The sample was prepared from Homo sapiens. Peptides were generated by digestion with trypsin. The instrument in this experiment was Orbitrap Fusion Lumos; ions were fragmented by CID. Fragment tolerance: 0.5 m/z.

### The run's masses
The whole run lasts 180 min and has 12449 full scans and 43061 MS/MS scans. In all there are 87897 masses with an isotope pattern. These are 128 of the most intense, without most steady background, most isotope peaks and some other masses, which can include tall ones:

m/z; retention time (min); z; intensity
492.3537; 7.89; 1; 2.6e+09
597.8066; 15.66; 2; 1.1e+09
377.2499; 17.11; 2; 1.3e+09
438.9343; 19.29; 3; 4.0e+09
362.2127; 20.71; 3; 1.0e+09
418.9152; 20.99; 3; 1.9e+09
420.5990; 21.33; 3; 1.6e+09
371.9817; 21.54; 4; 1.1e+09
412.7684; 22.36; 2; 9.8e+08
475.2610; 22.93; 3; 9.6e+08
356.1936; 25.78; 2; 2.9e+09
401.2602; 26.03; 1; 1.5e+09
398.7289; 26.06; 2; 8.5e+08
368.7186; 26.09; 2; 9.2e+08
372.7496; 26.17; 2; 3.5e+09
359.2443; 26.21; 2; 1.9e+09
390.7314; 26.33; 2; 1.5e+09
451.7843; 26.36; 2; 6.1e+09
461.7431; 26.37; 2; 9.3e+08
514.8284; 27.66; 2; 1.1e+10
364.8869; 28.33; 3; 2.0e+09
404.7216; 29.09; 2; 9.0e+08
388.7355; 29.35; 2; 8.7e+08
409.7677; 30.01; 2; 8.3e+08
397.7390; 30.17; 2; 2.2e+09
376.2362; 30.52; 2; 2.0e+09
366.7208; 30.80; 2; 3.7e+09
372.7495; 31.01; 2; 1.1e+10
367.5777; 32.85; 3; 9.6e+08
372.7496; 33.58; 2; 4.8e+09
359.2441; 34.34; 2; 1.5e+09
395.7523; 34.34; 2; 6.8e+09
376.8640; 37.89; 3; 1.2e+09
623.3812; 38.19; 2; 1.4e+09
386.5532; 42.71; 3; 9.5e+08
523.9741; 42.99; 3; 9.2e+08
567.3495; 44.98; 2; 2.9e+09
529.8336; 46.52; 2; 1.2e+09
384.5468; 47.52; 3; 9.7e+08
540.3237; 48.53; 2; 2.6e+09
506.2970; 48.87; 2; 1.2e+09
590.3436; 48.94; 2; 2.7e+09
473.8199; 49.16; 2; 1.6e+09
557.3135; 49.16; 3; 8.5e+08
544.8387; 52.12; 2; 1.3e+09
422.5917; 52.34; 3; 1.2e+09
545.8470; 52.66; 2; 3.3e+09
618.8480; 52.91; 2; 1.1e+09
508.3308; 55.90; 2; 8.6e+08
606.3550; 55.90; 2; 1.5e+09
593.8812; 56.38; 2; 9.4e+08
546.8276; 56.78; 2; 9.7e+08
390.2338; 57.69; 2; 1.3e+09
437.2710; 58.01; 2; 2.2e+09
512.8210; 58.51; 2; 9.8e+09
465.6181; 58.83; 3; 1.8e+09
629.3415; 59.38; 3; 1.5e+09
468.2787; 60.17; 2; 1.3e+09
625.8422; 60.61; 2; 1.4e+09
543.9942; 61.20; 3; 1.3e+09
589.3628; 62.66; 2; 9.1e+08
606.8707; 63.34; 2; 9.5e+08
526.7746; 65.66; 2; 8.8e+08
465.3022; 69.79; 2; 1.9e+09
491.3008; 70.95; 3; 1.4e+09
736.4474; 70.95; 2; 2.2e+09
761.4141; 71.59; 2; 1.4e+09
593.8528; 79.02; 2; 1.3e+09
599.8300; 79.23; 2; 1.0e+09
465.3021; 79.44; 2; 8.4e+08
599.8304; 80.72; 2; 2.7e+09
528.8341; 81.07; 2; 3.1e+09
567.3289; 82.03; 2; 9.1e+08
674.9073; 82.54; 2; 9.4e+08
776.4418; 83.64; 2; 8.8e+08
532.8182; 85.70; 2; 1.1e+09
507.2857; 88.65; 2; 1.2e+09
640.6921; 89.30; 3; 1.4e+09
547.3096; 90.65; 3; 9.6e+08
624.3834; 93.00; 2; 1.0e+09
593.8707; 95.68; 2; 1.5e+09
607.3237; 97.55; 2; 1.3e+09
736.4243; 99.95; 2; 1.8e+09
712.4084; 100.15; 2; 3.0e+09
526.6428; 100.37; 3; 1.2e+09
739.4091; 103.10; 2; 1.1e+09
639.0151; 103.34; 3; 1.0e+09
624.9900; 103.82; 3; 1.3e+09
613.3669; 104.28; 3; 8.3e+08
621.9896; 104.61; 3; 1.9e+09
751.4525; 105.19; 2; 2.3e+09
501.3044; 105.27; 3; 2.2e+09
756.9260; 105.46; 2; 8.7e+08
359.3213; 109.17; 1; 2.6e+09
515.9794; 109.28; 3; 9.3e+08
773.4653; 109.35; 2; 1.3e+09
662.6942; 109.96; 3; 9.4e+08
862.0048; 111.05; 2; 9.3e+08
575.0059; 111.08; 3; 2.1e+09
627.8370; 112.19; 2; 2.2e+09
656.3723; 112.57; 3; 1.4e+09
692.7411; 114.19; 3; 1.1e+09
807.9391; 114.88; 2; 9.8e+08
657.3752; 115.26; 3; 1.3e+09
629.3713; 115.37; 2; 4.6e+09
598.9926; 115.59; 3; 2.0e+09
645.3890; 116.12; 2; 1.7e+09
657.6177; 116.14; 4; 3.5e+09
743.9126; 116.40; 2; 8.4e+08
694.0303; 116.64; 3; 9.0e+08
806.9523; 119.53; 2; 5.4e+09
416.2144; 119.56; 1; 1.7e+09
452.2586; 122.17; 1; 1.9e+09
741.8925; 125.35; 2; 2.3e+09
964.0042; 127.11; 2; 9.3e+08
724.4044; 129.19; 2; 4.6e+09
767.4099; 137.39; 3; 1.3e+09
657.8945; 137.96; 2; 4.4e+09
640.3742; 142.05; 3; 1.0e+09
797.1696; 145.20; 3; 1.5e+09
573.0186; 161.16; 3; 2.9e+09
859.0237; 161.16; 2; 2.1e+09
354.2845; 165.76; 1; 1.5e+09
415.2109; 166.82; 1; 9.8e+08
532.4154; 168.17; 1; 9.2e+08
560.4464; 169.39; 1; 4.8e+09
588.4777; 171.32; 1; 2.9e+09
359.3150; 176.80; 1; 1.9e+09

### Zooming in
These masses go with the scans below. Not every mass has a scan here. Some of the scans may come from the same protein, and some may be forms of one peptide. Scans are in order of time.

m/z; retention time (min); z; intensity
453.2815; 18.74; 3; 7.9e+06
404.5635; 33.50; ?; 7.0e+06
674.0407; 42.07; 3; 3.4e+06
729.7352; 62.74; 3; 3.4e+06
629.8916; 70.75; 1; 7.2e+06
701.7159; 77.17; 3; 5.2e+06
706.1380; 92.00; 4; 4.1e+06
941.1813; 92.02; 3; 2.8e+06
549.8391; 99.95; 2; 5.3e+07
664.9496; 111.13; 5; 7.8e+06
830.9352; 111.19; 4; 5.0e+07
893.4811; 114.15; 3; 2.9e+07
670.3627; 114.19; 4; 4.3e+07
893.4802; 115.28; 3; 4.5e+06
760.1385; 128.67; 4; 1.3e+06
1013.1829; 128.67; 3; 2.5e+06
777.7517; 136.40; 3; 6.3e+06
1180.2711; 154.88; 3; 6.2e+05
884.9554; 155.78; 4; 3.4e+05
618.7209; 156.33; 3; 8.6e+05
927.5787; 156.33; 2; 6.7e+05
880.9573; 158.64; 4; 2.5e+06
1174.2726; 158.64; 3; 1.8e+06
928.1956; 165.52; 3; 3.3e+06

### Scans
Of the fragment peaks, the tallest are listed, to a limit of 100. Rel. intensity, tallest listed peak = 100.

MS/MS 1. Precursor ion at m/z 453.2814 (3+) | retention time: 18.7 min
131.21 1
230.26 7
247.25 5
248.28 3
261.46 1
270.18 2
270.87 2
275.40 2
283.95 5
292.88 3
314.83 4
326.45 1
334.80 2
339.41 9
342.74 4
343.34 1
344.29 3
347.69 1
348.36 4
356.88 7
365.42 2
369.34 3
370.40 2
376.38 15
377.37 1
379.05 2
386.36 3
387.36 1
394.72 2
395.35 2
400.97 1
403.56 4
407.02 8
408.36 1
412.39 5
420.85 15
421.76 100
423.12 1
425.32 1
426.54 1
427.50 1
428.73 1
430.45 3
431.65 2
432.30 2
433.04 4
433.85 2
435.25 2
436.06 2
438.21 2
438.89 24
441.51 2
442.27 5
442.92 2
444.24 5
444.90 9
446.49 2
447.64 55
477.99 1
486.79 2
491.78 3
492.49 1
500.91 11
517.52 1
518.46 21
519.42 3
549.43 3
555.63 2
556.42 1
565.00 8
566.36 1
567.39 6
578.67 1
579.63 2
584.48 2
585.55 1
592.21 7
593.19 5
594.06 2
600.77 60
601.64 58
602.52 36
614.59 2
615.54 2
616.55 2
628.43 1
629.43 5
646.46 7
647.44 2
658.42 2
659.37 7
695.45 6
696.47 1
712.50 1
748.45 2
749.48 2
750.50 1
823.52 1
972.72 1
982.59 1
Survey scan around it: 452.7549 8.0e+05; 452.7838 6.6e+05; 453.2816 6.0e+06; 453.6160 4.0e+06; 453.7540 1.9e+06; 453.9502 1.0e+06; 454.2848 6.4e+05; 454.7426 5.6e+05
First choice: [+229.1629]-RPTQQAAK[+229.1629] 99%
Source protein: KICSTOR complex protein SZT2 (SZT2, Q5T011)
Fragment annotation: 356.88 b4^2, 376.38 y1, 377.37 y1 M+1, 386.36 b1, 420.85 b5^2, 518.46 y3, 519.42 y3 M+1, 567.39 b3-NH3, 646.46 y4, 647.44 y4 M+1

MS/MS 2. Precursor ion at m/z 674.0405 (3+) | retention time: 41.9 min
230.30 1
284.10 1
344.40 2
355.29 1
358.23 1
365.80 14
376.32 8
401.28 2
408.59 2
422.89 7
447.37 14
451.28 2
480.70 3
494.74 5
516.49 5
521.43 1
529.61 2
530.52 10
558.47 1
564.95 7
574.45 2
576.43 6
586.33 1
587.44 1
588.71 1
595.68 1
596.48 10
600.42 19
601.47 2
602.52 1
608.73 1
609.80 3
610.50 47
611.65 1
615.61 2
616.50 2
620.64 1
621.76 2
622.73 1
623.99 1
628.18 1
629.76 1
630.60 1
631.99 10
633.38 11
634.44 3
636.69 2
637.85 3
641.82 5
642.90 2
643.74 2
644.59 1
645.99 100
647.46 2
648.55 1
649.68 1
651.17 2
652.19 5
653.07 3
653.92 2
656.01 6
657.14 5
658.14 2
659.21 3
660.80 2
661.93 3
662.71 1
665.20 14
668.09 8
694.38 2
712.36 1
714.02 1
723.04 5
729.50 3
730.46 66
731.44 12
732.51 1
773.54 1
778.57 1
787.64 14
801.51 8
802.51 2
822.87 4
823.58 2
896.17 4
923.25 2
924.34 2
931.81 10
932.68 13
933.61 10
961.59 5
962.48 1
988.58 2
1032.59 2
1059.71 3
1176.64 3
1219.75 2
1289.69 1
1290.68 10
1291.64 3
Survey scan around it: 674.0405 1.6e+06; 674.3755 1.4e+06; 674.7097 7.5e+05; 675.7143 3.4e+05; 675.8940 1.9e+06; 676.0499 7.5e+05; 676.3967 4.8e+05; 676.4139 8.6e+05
First choice: [+229.1629]-K[+229.1629]GAEGSAC[+57.0215]APGEAK[+229.1629] 99%
Source protein: Zinc finger protein 516 (ZNF516, Q92618)
Fragment annotation: 365.80 y5^2, 376.32 y1, 422.89 b4^2, 447.37 y2, 451.28 b5^2, 494.74 b6^2, 530.52 b7^2, 576.43 y3, 610.50 b8^2, 633.38 y4, 634.44 y4 M+1, 645.99 b9^2, 668.09 precursor-H2O^3, 723.04 b11^2, 730.46 y5, 731.44 y5 M+1, 787.64 b12^2, 801.51 y6, 802.51 y6 M+1, 822.87 b13^2, 961.59 y7, 962.48 y7 M+1, 1059.71 b7, 1176.64 y10, 1290.68 b9, 1291.64 b9 M+1

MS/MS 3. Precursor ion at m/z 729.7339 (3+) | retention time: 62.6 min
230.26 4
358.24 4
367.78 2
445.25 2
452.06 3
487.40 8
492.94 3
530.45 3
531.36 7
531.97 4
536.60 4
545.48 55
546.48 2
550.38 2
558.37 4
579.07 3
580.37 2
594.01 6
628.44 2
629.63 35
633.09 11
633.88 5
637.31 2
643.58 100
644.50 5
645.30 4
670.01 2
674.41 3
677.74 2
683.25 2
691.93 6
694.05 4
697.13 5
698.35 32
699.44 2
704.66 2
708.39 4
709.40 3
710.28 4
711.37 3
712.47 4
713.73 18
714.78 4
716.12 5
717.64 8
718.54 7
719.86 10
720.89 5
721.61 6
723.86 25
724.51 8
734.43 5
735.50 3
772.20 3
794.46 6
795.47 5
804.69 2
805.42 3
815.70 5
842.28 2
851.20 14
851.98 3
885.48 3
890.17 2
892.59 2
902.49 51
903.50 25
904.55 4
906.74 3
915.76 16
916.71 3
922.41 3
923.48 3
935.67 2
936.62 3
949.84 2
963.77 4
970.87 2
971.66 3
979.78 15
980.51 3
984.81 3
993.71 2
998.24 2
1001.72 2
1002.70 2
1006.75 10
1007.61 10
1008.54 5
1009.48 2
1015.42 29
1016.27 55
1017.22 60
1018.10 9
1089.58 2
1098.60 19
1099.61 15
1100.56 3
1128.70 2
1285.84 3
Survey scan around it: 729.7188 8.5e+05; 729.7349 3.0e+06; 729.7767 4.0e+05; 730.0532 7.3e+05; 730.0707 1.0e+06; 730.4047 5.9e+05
First choice: [+229.1629]-QEASSK[+229.1629]PVPAPGGGGFSR 99%
Source protein: Zinc finger protein 516 (ZNF516, Q92618)
Fragment annotation: 358.24 b1, 487.40 b2, 545.48 b6^2, 558.37 b3, 580.37 y6, 637.31 y7, 643.58 b8^2, 691.93 b9^2, 719.86 y13-H2O^2 or y13-NH3^2, 723.86 precursor-H2O^3, 734.43 y8, 735.50 y8 M+1, 772.20 y14^2, 804.69 b12^2, 805.42 y9, 815.70 y15^2, 851.20 y16^2, 902.49 y10, 903.50 y10 M+1, 915.76 y17^2, 1089.58 b6, 1098.60 y12, 1099.61 y12 M+1, 1285.84 b8

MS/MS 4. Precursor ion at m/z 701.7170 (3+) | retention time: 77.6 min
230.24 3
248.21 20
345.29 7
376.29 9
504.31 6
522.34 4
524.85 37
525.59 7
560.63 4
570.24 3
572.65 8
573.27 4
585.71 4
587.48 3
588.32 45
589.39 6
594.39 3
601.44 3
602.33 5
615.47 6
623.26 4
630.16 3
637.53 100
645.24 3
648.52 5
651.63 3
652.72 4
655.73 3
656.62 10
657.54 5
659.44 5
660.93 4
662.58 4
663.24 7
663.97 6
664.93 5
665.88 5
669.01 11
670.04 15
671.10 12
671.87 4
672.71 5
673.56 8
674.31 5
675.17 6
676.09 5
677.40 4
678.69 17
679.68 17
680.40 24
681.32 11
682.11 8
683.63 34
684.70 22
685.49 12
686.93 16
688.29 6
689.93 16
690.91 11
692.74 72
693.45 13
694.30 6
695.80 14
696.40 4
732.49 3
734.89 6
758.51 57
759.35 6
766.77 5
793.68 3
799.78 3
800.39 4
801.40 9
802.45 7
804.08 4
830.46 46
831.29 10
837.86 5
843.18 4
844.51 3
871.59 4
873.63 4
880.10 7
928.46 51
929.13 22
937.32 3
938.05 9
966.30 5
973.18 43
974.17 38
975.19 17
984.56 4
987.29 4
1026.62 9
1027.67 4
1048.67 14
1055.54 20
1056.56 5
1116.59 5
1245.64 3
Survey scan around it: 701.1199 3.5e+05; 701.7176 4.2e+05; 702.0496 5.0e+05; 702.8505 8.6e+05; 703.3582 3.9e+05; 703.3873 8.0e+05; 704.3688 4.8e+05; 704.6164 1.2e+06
First choice: [+229.1629]-NNERQLC[+57.0215]EVLQNK[+229.1629] 20%; or [+229.1629]-TIQTAFRQYQM[+15.9949]NK[+229.1629] 5%
Source protein: Protein mono-ADP-ribosyltransferase PARP9 (PARP9, Q8IXQ6), if the peptide is right
Fragment annotation for the leading candidate: 376.29 y1, 637.53 b8^2, 686.93 b9^2, 695.80 precursor-H2O^3, 830.46 y5, 831.29 y5 M+1, 984.56 b6

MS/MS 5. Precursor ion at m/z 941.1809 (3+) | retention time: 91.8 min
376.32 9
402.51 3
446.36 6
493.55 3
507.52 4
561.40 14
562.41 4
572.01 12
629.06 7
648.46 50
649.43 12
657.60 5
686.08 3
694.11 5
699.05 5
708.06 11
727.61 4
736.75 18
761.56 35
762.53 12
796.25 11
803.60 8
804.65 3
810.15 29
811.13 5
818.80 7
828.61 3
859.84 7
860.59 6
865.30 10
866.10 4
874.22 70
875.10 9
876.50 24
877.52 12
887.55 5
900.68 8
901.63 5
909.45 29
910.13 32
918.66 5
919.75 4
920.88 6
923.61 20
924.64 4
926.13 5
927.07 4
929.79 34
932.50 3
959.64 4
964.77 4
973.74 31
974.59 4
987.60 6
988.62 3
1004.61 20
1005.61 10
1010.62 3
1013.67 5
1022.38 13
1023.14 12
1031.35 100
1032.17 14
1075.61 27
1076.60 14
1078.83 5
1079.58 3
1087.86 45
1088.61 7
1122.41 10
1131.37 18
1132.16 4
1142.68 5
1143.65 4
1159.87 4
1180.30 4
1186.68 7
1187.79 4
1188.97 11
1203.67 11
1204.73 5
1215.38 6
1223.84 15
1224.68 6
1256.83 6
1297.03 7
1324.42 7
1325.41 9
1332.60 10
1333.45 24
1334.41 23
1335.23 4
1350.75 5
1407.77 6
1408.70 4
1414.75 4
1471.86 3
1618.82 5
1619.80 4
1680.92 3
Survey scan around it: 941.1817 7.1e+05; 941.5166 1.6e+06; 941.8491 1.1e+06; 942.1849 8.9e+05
First choice: [+229.1629]-SEK[+229.1629]PLENGTGFQAQDISGQK[+229.1629] 99%
Source protein: E3 SUMO-protein ligase RanBP2 (RANBP2, P49792)
Fragment annotation: 376.32 y1, 446.36 b2, 561.40 y3, 562.41 y3 M+1, 572.01 b6^2, 648.46 y4, 649.43 y4 M+1, 708.06 b9^2, 736.75 b10^2, 761.56 y5, 762.53 y5 M+1, 803.60 b3, 804.65 b3 M+1, 810.15 b11^2, 865.30 b12-H2O^2, 874.22 b12^2, 876.50 y6, 877.52 y6 M+1, 900.68 b4 or b13-H2O^2, 909.45 b13^2, 973.74 b14^2, 987.60 y7-NH3, 988.62 y7-NH3 M+1, 1004.61 y7, 1005.61 y7 M+1, 1013.67 b5, 1031.35 b15^2, 1075.61 y8, 1076.60 y8 M+1, 1087.86 b16^2, 1122.41 b17-H2O^2, 1131.37 b17^2, 1142.68 b6, 1143.65 b6 M+1, 1159.87 b18^2, 1186.68 y9-NH3, 1187.79 y9-NH3 M+1, 1188.97 y18^2, 1203.67 y9, 1204.73 y9 M+1, 1223.84 b19^2, 1256.83 b7, 1350.75 y10, 1407.77 y11, 1408.70 y11 M+1, 1414.75 b9, 1471.86 b10

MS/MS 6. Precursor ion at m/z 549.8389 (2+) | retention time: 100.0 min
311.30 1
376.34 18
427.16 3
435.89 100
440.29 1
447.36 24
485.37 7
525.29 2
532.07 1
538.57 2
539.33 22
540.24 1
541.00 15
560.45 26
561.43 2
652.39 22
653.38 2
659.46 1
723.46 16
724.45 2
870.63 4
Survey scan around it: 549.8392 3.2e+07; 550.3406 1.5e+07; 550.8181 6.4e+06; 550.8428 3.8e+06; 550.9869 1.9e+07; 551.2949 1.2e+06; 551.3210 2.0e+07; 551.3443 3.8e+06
First choice: [+42.0106]-SVPNVLAK[+229.1629] 99%
Source protein: Isoform 8 of Breast cancer anti-estrogen resistance protein 1 (BCAR1, P56945-8)
Fragment annotation: 376.34 y1, 435.89 y6^2, 440.29 b4, 447.36 y2, 485.37 y7^2, 539.33 b5, 540.24 b5 M+1, 541.00 precursor-H2O^2, 560.45 y3, 561.43 y3 M+1, 652.39 b6, 653.38 b6 M+1, 723.46 b7, 724.45 b7 M+1, 870.63 y6

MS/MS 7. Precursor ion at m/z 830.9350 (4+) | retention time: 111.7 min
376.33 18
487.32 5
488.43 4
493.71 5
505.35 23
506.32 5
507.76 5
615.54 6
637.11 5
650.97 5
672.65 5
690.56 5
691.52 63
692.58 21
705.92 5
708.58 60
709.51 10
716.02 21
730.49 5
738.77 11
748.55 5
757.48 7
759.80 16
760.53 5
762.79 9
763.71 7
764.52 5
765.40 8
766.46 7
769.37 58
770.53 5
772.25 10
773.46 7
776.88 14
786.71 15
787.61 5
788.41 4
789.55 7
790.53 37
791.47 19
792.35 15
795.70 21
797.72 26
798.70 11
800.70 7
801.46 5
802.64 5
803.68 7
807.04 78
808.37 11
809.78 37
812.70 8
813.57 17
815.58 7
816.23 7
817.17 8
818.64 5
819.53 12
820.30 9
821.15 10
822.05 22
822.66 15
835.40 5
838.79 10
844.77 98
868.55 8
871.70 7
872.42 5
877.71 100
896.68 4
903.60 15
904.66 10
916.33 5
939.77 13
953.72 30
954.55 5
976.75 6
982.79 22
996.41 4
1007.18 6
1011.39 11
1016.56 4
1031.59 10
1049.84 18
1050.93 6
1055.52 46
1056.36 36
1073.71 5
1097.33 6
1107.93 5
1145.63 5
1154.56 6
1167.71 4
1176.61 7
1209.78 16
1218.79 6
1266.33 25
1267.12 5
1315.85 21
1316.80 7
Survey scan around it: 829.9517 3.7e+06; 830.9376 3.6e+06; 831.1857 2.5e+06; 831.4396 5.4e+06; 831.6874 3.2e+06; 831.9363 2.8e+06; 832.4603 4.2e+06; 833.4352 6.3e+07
First choice: [+229.1629]-C[+57.0215]RPLEENTADNEK[+229.1629]EC[+57.0215]IIVWEK[+229.1629] 99%
Source protein: E3 SUMO-protein ligase RanBP2 (RANBP2, P49792)
Fragment annotation: 376.33 y1, 487.32 y2-H2O, 505.35 y2, 506.32 y2 M+1, 691.52 y3, 692.58 y3 M+1, 708.58 b10^2, 716.02 b14^3, 765.40 b11^2, 769.37 b15^3, 790.53 y4, 791.47 y4 M+1, 807.04 b16^3, 821.15 b12-H2O^2, 844.77 b17^3, 868.55 b5-NH3, 877.71 b18^3, 896.68 y10^2, 903.60 y5, 904.66 y5 M+1, 939.77 b19^3, 953.72 y11^2, 982.79 b20^3, 1011.39 y12^2, 1016.56 y6, 1097.33 y14^2, 1176.61 y7, 1209.78 b16^2 or y16-H2O^2, 1218.79 y16^2, 1266.33 b17^2, 1315.85 b18^2

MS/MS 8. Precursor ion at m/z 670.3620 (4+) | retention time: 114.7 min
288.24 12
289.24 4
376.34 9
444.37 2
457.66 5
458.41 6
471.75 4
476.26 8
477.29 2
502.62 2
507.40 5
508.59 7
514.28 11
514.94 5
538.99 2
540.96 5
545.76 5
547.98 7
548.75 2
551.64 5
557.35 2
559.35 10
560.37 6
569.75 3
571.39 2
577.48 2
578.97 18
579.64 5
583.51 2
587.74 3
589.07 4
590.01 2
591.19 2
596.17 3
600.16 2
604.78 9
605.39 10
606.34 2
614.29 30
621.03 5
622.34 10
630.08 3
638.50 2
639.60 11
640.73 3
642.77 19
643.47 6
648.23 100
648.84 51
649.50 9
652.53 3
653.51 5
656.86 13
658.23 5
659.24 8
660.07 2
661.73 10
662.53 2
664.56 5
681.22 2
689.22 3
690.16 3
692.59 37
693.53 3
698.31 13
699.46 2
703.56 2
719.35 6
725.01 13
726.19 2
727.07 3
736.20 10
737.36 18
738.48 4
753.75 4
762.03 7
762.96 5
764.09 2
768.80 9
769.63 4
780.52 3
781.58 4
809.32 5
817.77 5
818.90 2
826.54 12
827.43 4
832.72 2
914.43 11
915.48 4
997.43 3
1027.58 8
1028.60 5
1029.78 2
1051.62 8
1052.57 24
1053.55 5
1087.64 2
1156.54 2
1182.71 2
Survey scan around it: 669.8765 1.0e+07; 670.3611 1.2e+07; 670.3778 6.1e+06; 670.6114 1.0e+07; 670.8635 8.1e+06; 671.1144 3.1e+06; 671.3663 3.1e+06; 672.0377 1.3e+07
First choice: [+229.1629]-VFPPDEIEQVSNK[+229.1629]DDMK[+229.1629] 99%
Source protein: Mitochondrial carrier homolog 1 (MTCH1, Q9NZJ7)
Fragment annotation: 376.34 y1, 476.26 b2, 477.29 b2 M+1, 507.40 y2, 514.28 b7^2, 578.97 b8^2, 604.78 y6^2, 622.34 y3, 642.77 b9^2, 648.84 y7^2, 692.59 b10^2, 698.31 y8^2, 719.35 y4-H2O, 736.20 b11^2, 737.36 y4, 738.48 y4 M+1, 762.03 y9^2, 826.54 y10^2, 914.43 b6, 915.48 b6 M+1, 1027.58 b7, 1028.60 b7 M+1

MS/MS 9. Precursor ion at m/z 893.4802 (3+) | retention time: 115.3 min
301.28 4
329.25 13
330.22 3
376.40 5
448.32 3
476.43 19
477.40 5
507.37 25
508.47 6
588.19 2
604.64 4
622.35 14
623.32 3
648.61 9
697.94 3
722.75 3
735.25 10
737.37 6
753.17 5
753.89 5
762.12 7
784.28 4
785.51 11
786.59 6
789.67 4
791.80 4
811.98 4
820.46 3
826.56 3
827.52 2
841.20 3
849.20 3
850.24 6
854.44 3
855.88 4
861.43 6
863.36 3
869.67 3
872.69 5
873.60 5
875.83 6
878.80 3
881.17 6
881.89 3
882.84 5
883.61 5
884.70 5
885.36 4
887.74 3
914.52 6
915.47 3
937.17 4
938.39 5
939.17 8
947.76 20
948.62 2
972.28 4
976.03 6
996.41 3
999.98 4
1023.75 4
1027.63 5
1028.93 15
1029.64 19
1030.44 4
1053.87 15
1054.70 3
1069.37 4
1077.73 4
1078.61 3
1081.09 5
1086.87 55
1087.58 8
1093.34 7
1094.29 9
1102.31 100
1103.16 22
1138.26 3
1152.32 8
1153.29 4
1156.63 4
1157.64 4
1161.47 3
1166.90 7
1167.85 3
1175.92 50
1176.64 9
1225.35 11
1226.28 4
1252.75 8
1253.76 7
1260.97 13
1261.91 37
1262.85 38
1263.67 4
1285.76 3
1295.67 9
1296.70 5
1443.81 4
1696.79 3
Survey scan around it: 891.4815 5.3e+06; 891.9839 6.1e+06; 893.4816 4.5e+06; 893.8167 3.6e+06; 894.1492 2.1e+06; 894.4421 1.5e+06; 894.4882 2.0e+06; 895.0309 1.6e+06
The same neutral mass as scan 8, at another charge. Recurring here: that scan's y1, y2, y3, y4, y7^2, y8^2, y9^2 and y10^2.
First choice: [+229.1629]-VFPPDEIEQVSNK[+229.1629]DDMK[+229.1629] 99%
Source protein: Mitochondrial carrier homolog 1 (MTCH1, Q9NZJ7)
Fragment annotation: 301.28 a1, 329.25 b1, 376.40 y1, 448.32 a2, 476.43 b2, 477.40 b2 M+1, 507.37 y2, 508.47 y2 M+1, 622.35 y3, 623.32 y3 M+1, 648.61 y7^2, 697.94 y8^2, 735.25 y15^3, 737.37 y4, 762.12 y9^2, 785.51 b5, 786.59 b5 M+1, 826.56 y10^2, 914.52 b6, 915.47 b6 M+1, 947.76 y12^2, 1027.63 b7, 1028.93 b14^2, 1053.87 y14^2, 1086.87 b15^2, 1102.31 y15^2, 1156.63 b8, 1175.92 y16^2, 1295.67 y7, 1296.70 y7 M+1

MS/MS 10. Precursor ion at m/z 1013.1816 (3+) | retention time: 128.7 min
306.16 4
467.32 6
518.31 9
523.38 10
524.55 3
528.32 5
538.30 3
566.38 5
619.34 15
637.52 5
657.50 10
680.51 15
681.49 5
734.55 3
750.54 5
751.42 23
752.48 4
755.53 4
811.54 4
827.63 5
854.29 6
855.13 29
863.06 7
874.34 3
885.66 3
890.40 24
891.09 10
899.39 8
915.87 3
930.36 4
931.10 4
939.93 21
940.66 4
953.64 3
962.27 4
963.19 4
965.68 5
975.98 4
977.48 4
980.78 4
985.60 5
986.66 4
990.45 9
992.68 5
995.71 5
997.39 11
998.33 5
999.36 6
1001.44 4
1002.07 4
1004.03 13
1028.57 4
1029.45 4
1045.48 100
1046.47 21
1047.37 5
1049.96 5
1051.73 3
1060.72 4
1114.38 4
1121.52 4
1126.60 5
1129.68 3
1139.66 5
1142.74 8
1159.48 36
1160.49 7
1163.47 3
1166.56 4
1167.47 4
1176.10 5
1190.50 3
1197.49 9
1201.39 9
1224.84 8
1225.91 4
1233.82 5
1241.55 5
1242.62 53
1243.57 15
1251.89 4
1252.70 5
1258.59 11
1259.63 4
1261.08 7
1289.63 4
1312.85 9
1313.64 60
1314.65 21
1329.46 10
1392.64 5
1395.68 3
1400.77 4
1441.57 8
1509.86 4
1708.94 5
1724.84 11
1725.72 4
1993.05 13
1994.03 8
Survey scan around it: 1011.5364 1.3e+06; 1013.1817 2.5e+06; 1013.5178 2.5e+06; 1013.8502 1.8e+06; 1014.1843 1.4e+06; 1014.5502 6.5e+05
First choice: [+229.1629]-QLPMEAETLAPVQAAVNPPTMTPDMR 99%
Source protein: WW domain-containing transcription regulator protein 1 (WWTR1, Q9GZV5)
Fragment annotation: 306.16 y2, 518.31 y4, 523.38 y9^2, 619.34 y5, 657.50 b10^2, 855.13 b14^2, 863.06 y16^2, 890.40 b15^2, 899.39 b6, 930.36 y8-H2O, 939.93 b16^2, 1028.57 b7, 1045.48 y9, 1046.47 y9 M+1, 1129.68 b8, 1159.48 y10, 1160.49 y10 M+1, 1201.39 b21-H2O^2, 1241.55 y11-NH3, 1242.62 b9, 1243.57 b9 M+1, 1258.59 y11, 1259.63 y11 M+1, 1313.64 b10, 1314.65 b10 M+1, 1329.46 y12, 1392.64 b11-H2O, 1400.77 y13, 1509.86 b12, 1708.94 b14, 1724.84 y16, 1725.72 y16 M+1, 1993.05 b17, 1994.03 b17 M+1

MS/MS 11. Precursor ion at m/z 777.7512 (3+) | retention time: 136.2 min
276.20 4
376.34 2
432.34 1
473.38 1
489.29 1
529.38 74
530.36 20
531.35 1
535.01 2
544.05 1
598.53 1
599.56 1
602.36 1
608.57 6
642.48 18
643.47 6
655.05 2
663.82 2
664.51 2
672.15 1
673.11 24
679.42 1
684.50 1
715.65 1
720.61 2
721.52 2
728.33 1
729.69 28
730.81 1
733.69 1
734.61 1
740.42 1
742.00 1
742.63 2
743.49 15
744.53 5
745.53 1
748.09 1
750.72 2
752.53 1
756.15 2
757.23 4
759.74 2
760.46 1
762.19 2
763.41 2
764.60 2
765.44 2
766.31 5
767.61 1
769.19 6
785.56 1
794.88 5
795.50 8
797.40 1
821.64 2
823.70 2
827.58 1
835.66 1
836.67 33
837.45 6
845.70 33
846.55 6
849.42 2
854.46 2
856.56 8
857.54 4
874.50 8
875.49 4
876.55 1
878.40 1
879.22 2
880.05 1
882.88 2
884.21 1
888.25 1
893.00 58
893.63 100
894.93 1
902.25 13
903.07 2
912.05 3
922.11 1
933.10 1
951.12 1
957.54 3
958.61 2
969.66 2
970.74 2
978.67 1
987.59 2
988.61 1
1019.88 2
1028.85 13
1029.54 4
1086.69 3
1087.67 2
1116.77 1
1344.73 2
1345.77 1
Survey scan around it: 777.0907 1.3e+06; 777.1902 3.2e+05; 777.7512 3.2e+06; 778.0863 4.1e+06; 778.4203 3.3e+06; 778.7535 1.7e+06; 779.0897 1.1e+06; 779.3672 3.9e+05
First choice: [+229.1629]-LNINTATEEELMTLPGVTR 99%
Source protein: Endonuclease/exonuclease/phosphatase family domain-containing protein 1 (EEPD1, Q7L9B9)
Fragment annotation: 276.20 y2, 529.38 y5, 530.36 y5 M+1, 608.57 b9^2, 642.48 y6, 643.47 y6 M+1, 673.11 b10^2, 720.61 b11-H2O^2, 729.69 b11^2 or y13-H2O^2, 743.49 y7, 744.53 y7 M+1, 794.88 b12^2, 836.67 b13-H2O^2, 845.70 b13^2, 856.56 b6, 874.50 y8, 875.49 y8 M+1, 893.00 b14-H2O^2, 902.25 b14^2, 957.54 b7, 958.61 b7 M+1, 1028.85 b17^2, 1086.69 b8, 1087.67 b8 M+1, 1344.73 b10, 1345.77 b10 M+1

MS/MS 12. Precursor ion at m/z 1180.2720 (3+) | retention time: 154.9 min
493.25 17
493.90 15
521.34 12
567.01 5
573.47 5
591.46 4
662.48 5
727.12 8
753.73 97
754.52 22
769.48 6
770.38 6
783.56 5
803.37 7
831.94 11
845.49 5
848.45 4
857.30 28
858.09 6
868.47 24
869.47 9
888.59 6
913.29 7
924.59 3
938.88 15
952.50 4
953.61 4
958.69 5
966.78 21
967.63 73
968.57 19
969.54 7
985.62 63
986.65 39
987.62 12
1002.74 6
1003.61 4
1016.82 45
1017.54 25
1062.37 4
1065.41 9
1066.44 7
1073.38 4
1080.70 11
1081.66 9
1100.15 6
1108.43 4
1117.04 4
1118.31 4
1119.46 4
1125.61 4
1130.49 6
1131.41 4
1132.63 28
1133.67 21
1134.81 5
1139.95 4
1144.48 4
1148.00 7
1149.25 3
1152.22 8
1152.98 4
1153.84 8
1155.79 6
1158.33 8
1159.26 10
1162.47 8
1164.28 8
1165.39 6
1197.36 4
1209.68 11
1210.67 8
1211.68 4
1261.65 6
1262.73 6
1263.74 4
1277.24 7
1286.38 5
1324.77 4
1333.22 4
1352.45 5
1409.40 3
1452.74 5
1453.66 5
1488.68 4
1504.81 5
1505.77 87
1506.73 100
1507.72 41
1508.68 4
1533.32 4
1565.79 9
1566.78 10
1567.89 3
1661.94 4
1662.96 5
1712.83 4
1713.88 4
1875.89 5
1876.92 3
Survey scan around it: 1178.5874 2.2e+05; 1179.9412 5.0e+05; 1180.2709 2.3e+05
First choice: [+229.1629]-DNNPVVVLENELM[+15.9949]YGVPFEFPPEAQSK[+229.1629] at M+2 55%; or [+229.1629]-DNNPVVVLEN[+0.9840]ELM[+15.9949]YGVPFEFPPEAQSK[+229.1629] at M+1 25%; or [+229.1629]-DNN[+0.9840]PVVVLENELM[+15.9949]YGVPFEFPPEAQSK[+229.1629] at M+1 10%; or [+229.1629]-DN[+0.9840]NPVVVLENELM[+15.9949]YGVPFEFPPEAQSK[+229.1629] at M+1 10%
Source protein: Pyruvate dehydrogenase E1 component subunit beta, mitochondrial (PDHB, P11177)
Fragment annotation for the leading candidate: 493.25 y7^2, 591.46 y3, 662.48 y4, 727.12 b11^2, 753.73 y11^2, 769.48 b5, 831.94 y13^2, 857.30 b13^2, 868.47 b6, 869.47 b6 M+1, 888.59 y6, 938.88 b14^2, 966.78 b15^2, 985.62 y7, 1016.82 b16^2, 1065.41 b17^2, 1080.70 b8, 1081.66 b8 M+1, 1132.63 y8, 1133.67 y8 M+1, 1209.68 b9, 1210.67 b9 M+1, 1261.65 y9, 1262.73 y9 M+1, 1452.74 b11, 1453.66 b11 M+1, 1505.77 y11, 1506.73 y11 M+1, 1565.79 b12, 1566.78 b12 M+1, 1661.94 y13, 1712.83 b13, 1713.88 b13 M+1, 1875.89 b14, 1876.92 b14 M+1

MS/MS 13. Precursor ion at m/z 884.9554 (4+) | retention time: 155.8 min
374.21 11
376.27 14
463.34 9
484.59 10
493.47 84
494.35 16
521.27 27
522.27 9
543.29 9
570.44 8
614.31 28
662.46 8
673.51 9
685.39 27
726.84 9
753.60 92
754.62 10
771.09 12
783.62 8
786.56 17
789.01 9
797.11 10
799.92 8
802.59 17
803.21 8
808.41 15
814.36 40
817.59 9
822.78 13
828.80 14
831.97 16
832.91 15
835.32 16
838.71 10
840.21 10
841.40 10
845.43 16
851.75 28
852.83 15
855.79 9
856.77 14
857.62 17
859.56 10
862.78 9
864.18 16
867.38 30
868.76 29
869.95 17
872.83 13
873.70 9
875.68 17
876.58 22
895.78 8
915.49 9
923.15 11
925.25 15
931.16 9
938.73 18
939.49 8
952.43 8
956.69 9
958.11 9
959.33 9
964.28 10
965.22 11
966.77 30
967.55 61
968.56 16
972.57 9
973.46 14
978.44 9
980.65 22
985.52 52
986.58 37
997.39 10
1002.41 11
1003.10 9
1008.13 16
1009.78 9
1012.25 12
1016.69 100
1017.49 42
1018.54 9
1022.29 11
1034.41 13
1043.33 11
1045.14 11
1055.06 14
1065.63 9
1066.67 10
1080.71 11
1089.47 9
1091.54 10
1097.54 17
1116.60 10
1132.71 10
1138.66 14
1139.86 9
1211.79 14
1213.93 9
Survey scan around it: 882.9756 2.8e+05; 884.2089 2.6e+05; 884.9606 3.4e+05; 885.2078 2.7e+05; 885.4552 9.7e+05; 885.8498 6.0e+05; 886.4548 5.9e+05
First choice: [+229.1629]-DNNPVVVLENELM[+15.9949]YGVPFEFPPEAQSK[+229.1629] 90%
Source protein: Pyruvate dehydrogenase E1 component subunit beta, mitochondrial (PDHB, P11177)
Fragment annotation: 376.27 y1, 463.34 y2, 493.47 y7^2, 662.46 y4, 753.60 y11^2, 938.73 b14^2, 966.77 b15^2, 967.55 b7, 968.56 b7 M+1, 985.52 y7, 1016.69 b16^2, 1043.33 y16^2, 1080.71 b8, 1132.71 y8, 1138.66 b18^2

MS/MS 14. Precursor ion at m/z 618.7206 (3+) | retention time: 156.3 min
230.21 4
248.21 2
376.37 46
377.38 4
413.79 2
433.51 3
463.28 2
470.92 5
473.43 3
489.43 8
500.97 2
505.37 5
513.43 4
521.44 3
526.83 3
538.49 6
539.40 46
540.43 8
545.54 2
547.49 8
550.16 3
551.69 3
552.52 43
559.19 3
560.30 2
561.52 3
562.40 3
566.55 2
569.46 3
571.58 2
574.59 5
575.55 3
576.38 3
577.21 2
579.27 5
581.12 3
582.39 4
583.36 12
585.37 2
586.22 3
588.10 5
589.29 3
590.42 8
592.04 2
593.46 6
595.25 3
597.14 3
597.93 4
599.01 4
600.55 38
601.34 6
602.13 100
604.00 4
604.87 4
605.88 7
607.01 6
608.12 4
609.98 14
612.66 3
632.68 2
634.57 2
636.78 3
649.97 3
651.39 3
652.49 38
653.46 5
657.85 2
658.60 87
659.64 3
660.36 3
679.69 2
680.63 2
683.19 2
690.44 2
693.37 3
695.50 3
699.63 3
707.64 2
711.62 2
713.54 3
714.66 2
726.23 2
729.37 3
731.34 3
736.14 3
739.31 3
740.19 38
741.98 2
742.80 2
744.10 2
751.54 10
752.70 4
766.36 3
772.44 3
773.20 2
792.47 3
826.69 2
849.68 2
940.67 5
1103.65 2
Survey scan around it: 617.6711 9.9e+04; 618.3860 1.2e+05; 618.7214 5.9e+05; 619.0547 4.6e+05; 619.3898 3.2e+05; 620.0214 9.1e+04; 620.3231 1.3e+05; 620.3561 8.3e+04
First choice: [+229.1629]-AIVSILNYVIYK[+229.1629] 99%
Source protein: Protein mono-ADP-ribosyltransferase PARP9 (PARP9, Q8IXQ6)
Fragment annotation: 376.37 y1, 377.38 y1 M+1, 513.43 b3, 539.40 y2, 540.43 y2 M+1, 552.52 b8^2, 582.39 b4-H2O, 583.36 b4-NH3, 600.55 b4, 602.13 b9^2, 652.49 y3, 653.46 y3 M+1, 658.60 b10^2, 695.50 b5-H2O, 713.54 b5, 740.19 b11^2, 751.54 y4, 752.70 y4 M+1, 826.69 b6, 940.67 b7, 1103.65 b8

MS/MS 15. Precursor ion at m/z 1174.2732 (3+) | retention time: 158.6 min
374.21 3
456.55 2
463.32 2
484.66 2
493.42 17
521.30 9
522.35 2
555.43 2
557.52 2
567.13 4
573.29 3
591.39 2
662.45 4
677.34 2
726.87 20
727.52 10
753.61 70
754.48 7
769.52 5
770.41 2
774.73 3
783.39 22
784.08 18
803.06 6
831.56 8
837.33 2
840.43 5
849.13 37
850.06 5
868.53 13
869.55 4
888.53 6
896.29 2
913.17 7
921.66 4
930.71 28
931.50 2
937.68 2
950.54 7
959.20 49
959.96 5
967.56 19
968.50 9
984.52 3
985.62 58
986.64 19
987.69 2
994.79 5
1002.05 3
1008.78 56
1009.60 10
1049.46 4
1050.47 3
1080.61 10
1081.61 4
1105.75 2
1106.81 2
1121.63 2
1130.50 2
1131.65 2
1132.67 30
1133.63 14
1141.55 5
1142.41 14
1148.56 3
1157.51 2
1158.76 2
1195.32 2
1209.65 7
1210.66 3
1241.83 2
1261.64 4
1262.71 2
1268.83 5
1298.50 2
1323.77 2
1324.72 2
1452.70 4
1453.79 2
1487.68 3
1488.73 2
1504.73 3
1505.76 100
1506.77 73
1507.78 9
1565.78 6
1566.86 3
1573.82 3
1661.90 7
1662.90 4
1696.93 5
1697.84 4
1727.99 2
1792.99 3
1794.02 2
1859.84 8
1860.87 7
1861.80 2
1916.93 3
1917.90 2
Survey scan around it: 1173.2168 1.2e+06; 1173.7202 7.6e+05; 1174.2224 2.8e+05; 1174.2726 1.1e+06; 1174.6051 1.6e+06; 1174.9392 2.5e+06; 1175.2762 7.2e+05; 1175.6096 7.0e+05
Against scan 13, the neutral mass is about 15.99 Da lighter. The peaks in common include scan 13's b7, b8, y2, y4, y7, y7^2, y8 and y11^2. Moved by the same mass, divided by the ion's charge: scan 13's b14^2 to 930.71, b15^2 to 959.20, b16^2 to 1008.78.
First choice: [+229.1629]-DNNPVVVLENELMYGVPFEFPPEAQSK[+229.1629] 99%
Source protein: Pyruvate dehydrogenase E1 component subunit beta, mitochondrial (PDHB, P11177)
Fragment annotation: 463.32 y2, 493.42 y7^2, 573.29 b3, 591.39 y3, 662.45 y4, 726.87 b11^2, 753.61 y11^2, 769.52 b5, 770.41 b5 M+1, 783.39 b12^2, 803.06 y12^2, 831.56 y13^2, 849.13 b13^2, 868.53 b6, 869.55 b6 M+1, 888.53 y6, 913.17 y14^2, 921.66 b14-H2O^2, 930.71 b14^2, 959.20 b15^2, 967.56 b7, 985.62 y7, 986.64 y7 M+1, 1008.78 b16^2, 1080.61 b8, 1081.61 b8 M+1, 1132.67 y8, 1133.63 y8 M+1, 1209.65 b9, 1210.66 b9 M+1, 1261.64 y9, 1262.71 y9 M+1, 1323.77 b10, 1324.72 b10 M+1, 1452.70 b11, 1453.79 b11 M+1, 1505.76 y11, 1506.77 y11 M+1, 1565.78 b12, 1566.86 b12 M+1, 1661.90 y13, 1662.90 y13 M+1, 1696.93 b13, 1697.84 b13 M+1, 1859.84 b14, 1860.87 b14 M+1, 1916.93 b15, 1917.90 b15 M+1

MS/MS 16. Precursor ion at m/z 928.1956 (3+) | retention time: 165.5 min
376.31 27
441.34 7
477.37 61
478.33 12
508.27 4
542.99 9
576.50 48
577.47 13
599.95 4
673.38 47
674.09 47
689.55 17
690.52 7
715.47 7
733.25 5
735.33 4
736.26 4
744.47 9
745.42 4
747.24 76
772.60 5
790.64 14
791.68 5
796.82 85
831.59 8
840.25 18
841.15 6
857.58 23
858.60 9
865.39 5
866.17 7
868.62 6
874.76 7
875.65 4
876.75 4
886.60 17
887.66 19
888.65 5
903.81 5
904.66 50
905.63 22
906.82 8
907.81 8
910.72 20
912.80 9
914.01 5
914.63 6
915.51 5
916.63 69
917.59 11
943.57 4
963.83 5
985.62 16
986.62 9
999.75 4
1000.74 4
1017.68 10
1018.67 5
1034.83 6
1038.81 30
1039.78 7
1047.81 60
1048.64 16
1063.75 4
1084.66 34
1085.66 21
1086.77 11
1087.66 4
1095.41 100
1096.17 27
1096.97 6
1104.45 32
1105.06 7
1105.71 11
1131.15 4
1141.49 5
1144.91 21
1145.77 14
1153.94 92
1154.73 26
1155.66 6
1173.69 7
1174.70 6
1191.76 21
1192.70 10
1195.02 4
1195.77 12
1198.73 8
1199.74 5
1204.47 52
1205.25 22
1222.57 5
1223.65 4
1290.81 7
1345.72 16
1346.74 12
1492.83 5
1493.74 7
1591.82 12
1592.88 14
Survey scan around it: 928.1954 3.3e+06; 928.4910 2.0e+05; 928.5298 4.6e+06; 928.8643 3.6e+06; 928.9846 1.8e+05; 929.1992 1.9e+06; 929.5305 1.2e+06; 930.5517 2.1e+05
First choice: [+229.1629]-NGETLLGAVNFFVSSINTLVTK[+229.1629] 99%
Source protein: Arfaptin-2 (ARFIP2, P53365)
Fragment annotation: 376.31 y1, 477.37 y2, 478.33 y2 M+1, 542.99 b9^2, 576.50 y3, 577.47 y3 M+1, 673.38 b11^2, 689.55 y4, 690.52 y4 M+1, 744.47 b5, 745.42 b5 M+1, 747.24 b12^2, 772.60 y5-H2O, 790.64 y5, 791.68 y5 M+1, 796.82 b13^2, 840.25 b14^2, 857.58 b6, 858.60 b6 M+1, 886.60 y6-H2O or a7, 887.66 y6-NH3, 888.65 y6-NH3 M+1, 904.66 y6, 905.63 y6 M+1, 914.63 b7, 963.83 y16^2, 985.62 b8, 986.62 b8 M+1, 999.75 y7-H2O, 1000.74 y7-NH3, 1017.68 y7, 1018.67 y7 M+1, 1038.81 b18-H2O^2, 1047.81 b18^2, 1084.66 b9, 1085.66 b9 M+1, 1095.41 b19-H2O^2, 1104.45 b19^2, 1144.91 b20-H2O^2, 1153.94 b20^2, 1173.69 y9-H2O, 1191.76 y9, 1192.70 y9 M+1, 1198.73 b10, 1199.74 b10 M+1, 1204.47 b21^2, 1290.81 y10, 1345.72 b11, 1346.74 b11 M+1, 1492.83 b12, 1591.82 b13, 1592.88 b13 M+1

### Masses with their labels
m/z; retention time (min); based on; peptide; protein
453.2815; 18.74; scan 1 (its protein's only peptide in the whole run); [+229.1629]-RPTQQAAK[+229.1629]; SZT2 (rests on one peptide)
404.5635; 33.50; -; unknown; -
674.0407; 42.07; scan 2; [+229.1629]-K[+229.1629]GAEGSAC[+57.0215]APGEAK[+229.1629]; ZNF516
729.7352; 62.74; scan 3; [+229.1629]-QEASSK[+229.1629]PVPAPGGGGFSR; ZNF516
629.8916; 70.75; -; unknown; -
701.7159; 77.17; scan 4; [+229.1629]-NNERQLC[+57.0215]EVLQNK[+229.1629] (only a guess); PARP9, if the peptide is right
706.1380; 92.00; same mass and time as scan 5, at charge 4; [+229.1629]-SEK[+229.1629]PLENGTGFQAQDISGQK[+229.1629]; RANBP2
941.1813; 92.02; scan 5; [+229.1629]-SEK[+229.1629]PLENGTGFQAQDISGQK[+229.1629]; RANBP2
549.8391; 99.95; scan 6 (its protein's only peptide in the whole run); [+42.0106]-SVPNVLAK[+229.1629]; BCAR1 (rests on one peptide)
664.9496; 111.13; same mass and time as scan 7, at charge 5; [+229.1629]-C[+57.0215]RPLEENTADNEK[+229.1629]EC[+57.0215]IIVWEK[+229.1629]; RANBP2
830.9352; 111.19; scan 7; [+229.1629]-C[+57.0215]RPLEENTADNEK[+229.1629]EC[+57.0215]IIVWEK[+229.1629]; RANBP2
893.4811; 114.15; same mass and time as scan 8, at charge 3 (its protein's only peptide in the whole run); [+229.1629]-VFPPDEIEQVSNK[+229.1629]DDMK[+229.1629]; MTCH1 (rests on one peptide)
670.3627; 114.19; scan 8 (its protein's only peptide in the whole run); [+229.1629]-VFPPDEIEQVSNK[+229.1629]DDMK[+229.1629]; MTCH1 (rests on one peptide)
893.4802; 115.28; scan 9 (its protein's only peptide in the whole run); [+229.1629]-VFPPDEIEQVSNK[+229.1629]DDMK[+229.1629]; MTCH1 (rests on one peptide)
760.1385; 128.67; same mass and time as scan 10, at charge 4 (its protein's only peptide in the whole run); [+229.1629]-QLPMEAETLAPVQAAVNPPTMTPDMR; WWTR1 (rests on one peptide)
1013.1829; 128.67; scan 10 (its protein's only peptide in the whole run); [+229.1629]-QLPMEAETLAPVQAAVNPPTMTPDMR; WWTR1 (rests on one peptide)
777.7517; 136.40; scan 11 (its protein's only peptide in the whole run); [+229.1629]-LNINTATEEELMTLPGVTR; EEPD1 (rests on one peptide)
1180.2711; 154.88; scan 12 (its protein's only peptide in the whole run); [+229.1629]-DNNPVVVLENELM[+15.9949]YGVPFEFPPEAQSK[+229.1629] at M+2 (uncertain); PDHB (rests on one peptide)
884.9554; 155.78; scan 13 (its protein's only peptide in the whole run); [+229.1629]-DNNPVVVLENELM[+15.9949]YGVPFEFPPEAQSK[+229.1629]; PDHB (rests on one peptide)
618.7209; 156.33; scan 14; [+229.1629]-AIVSILNYVIYK[+229.1629]; PARP9
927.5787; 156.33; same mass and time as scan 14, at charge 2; [+229.1629]-AIVSILNYVIYK[+229.1629]; PARP9
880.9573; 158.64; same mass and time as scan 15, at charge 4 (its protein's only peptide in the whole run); [+229.1629]-DNNPVVVLENELMYGVPFEFPPEAQSK[+229.1629]; PDHB (rests on one peptide)
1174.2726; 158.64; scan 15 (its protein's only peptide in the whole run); [+229.1629]-DNNPVVVLENELMYGVPFEFPPEAQSK[+229.1629]; PDHB (rests on one peptide)
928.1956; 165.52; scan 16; [+229.1629]-NGETLLGAVNFFVSSINTLVTK[+229.1629]; ARFIP2

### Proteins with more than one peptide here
- Scans 2 and 3: 2 peptides of Zinc finger protein 516 (ZNF516, Q92618). These scans cover residues 158-171 and 910-927 of its 1163 residues.
- Scans 5 and 7: 2 peptides of E3 SUMO-protein ligase RanBP2 (RANBP2, P49792). These scans cover residues 1912-1931 and 2696-2716 of its 3224 residues.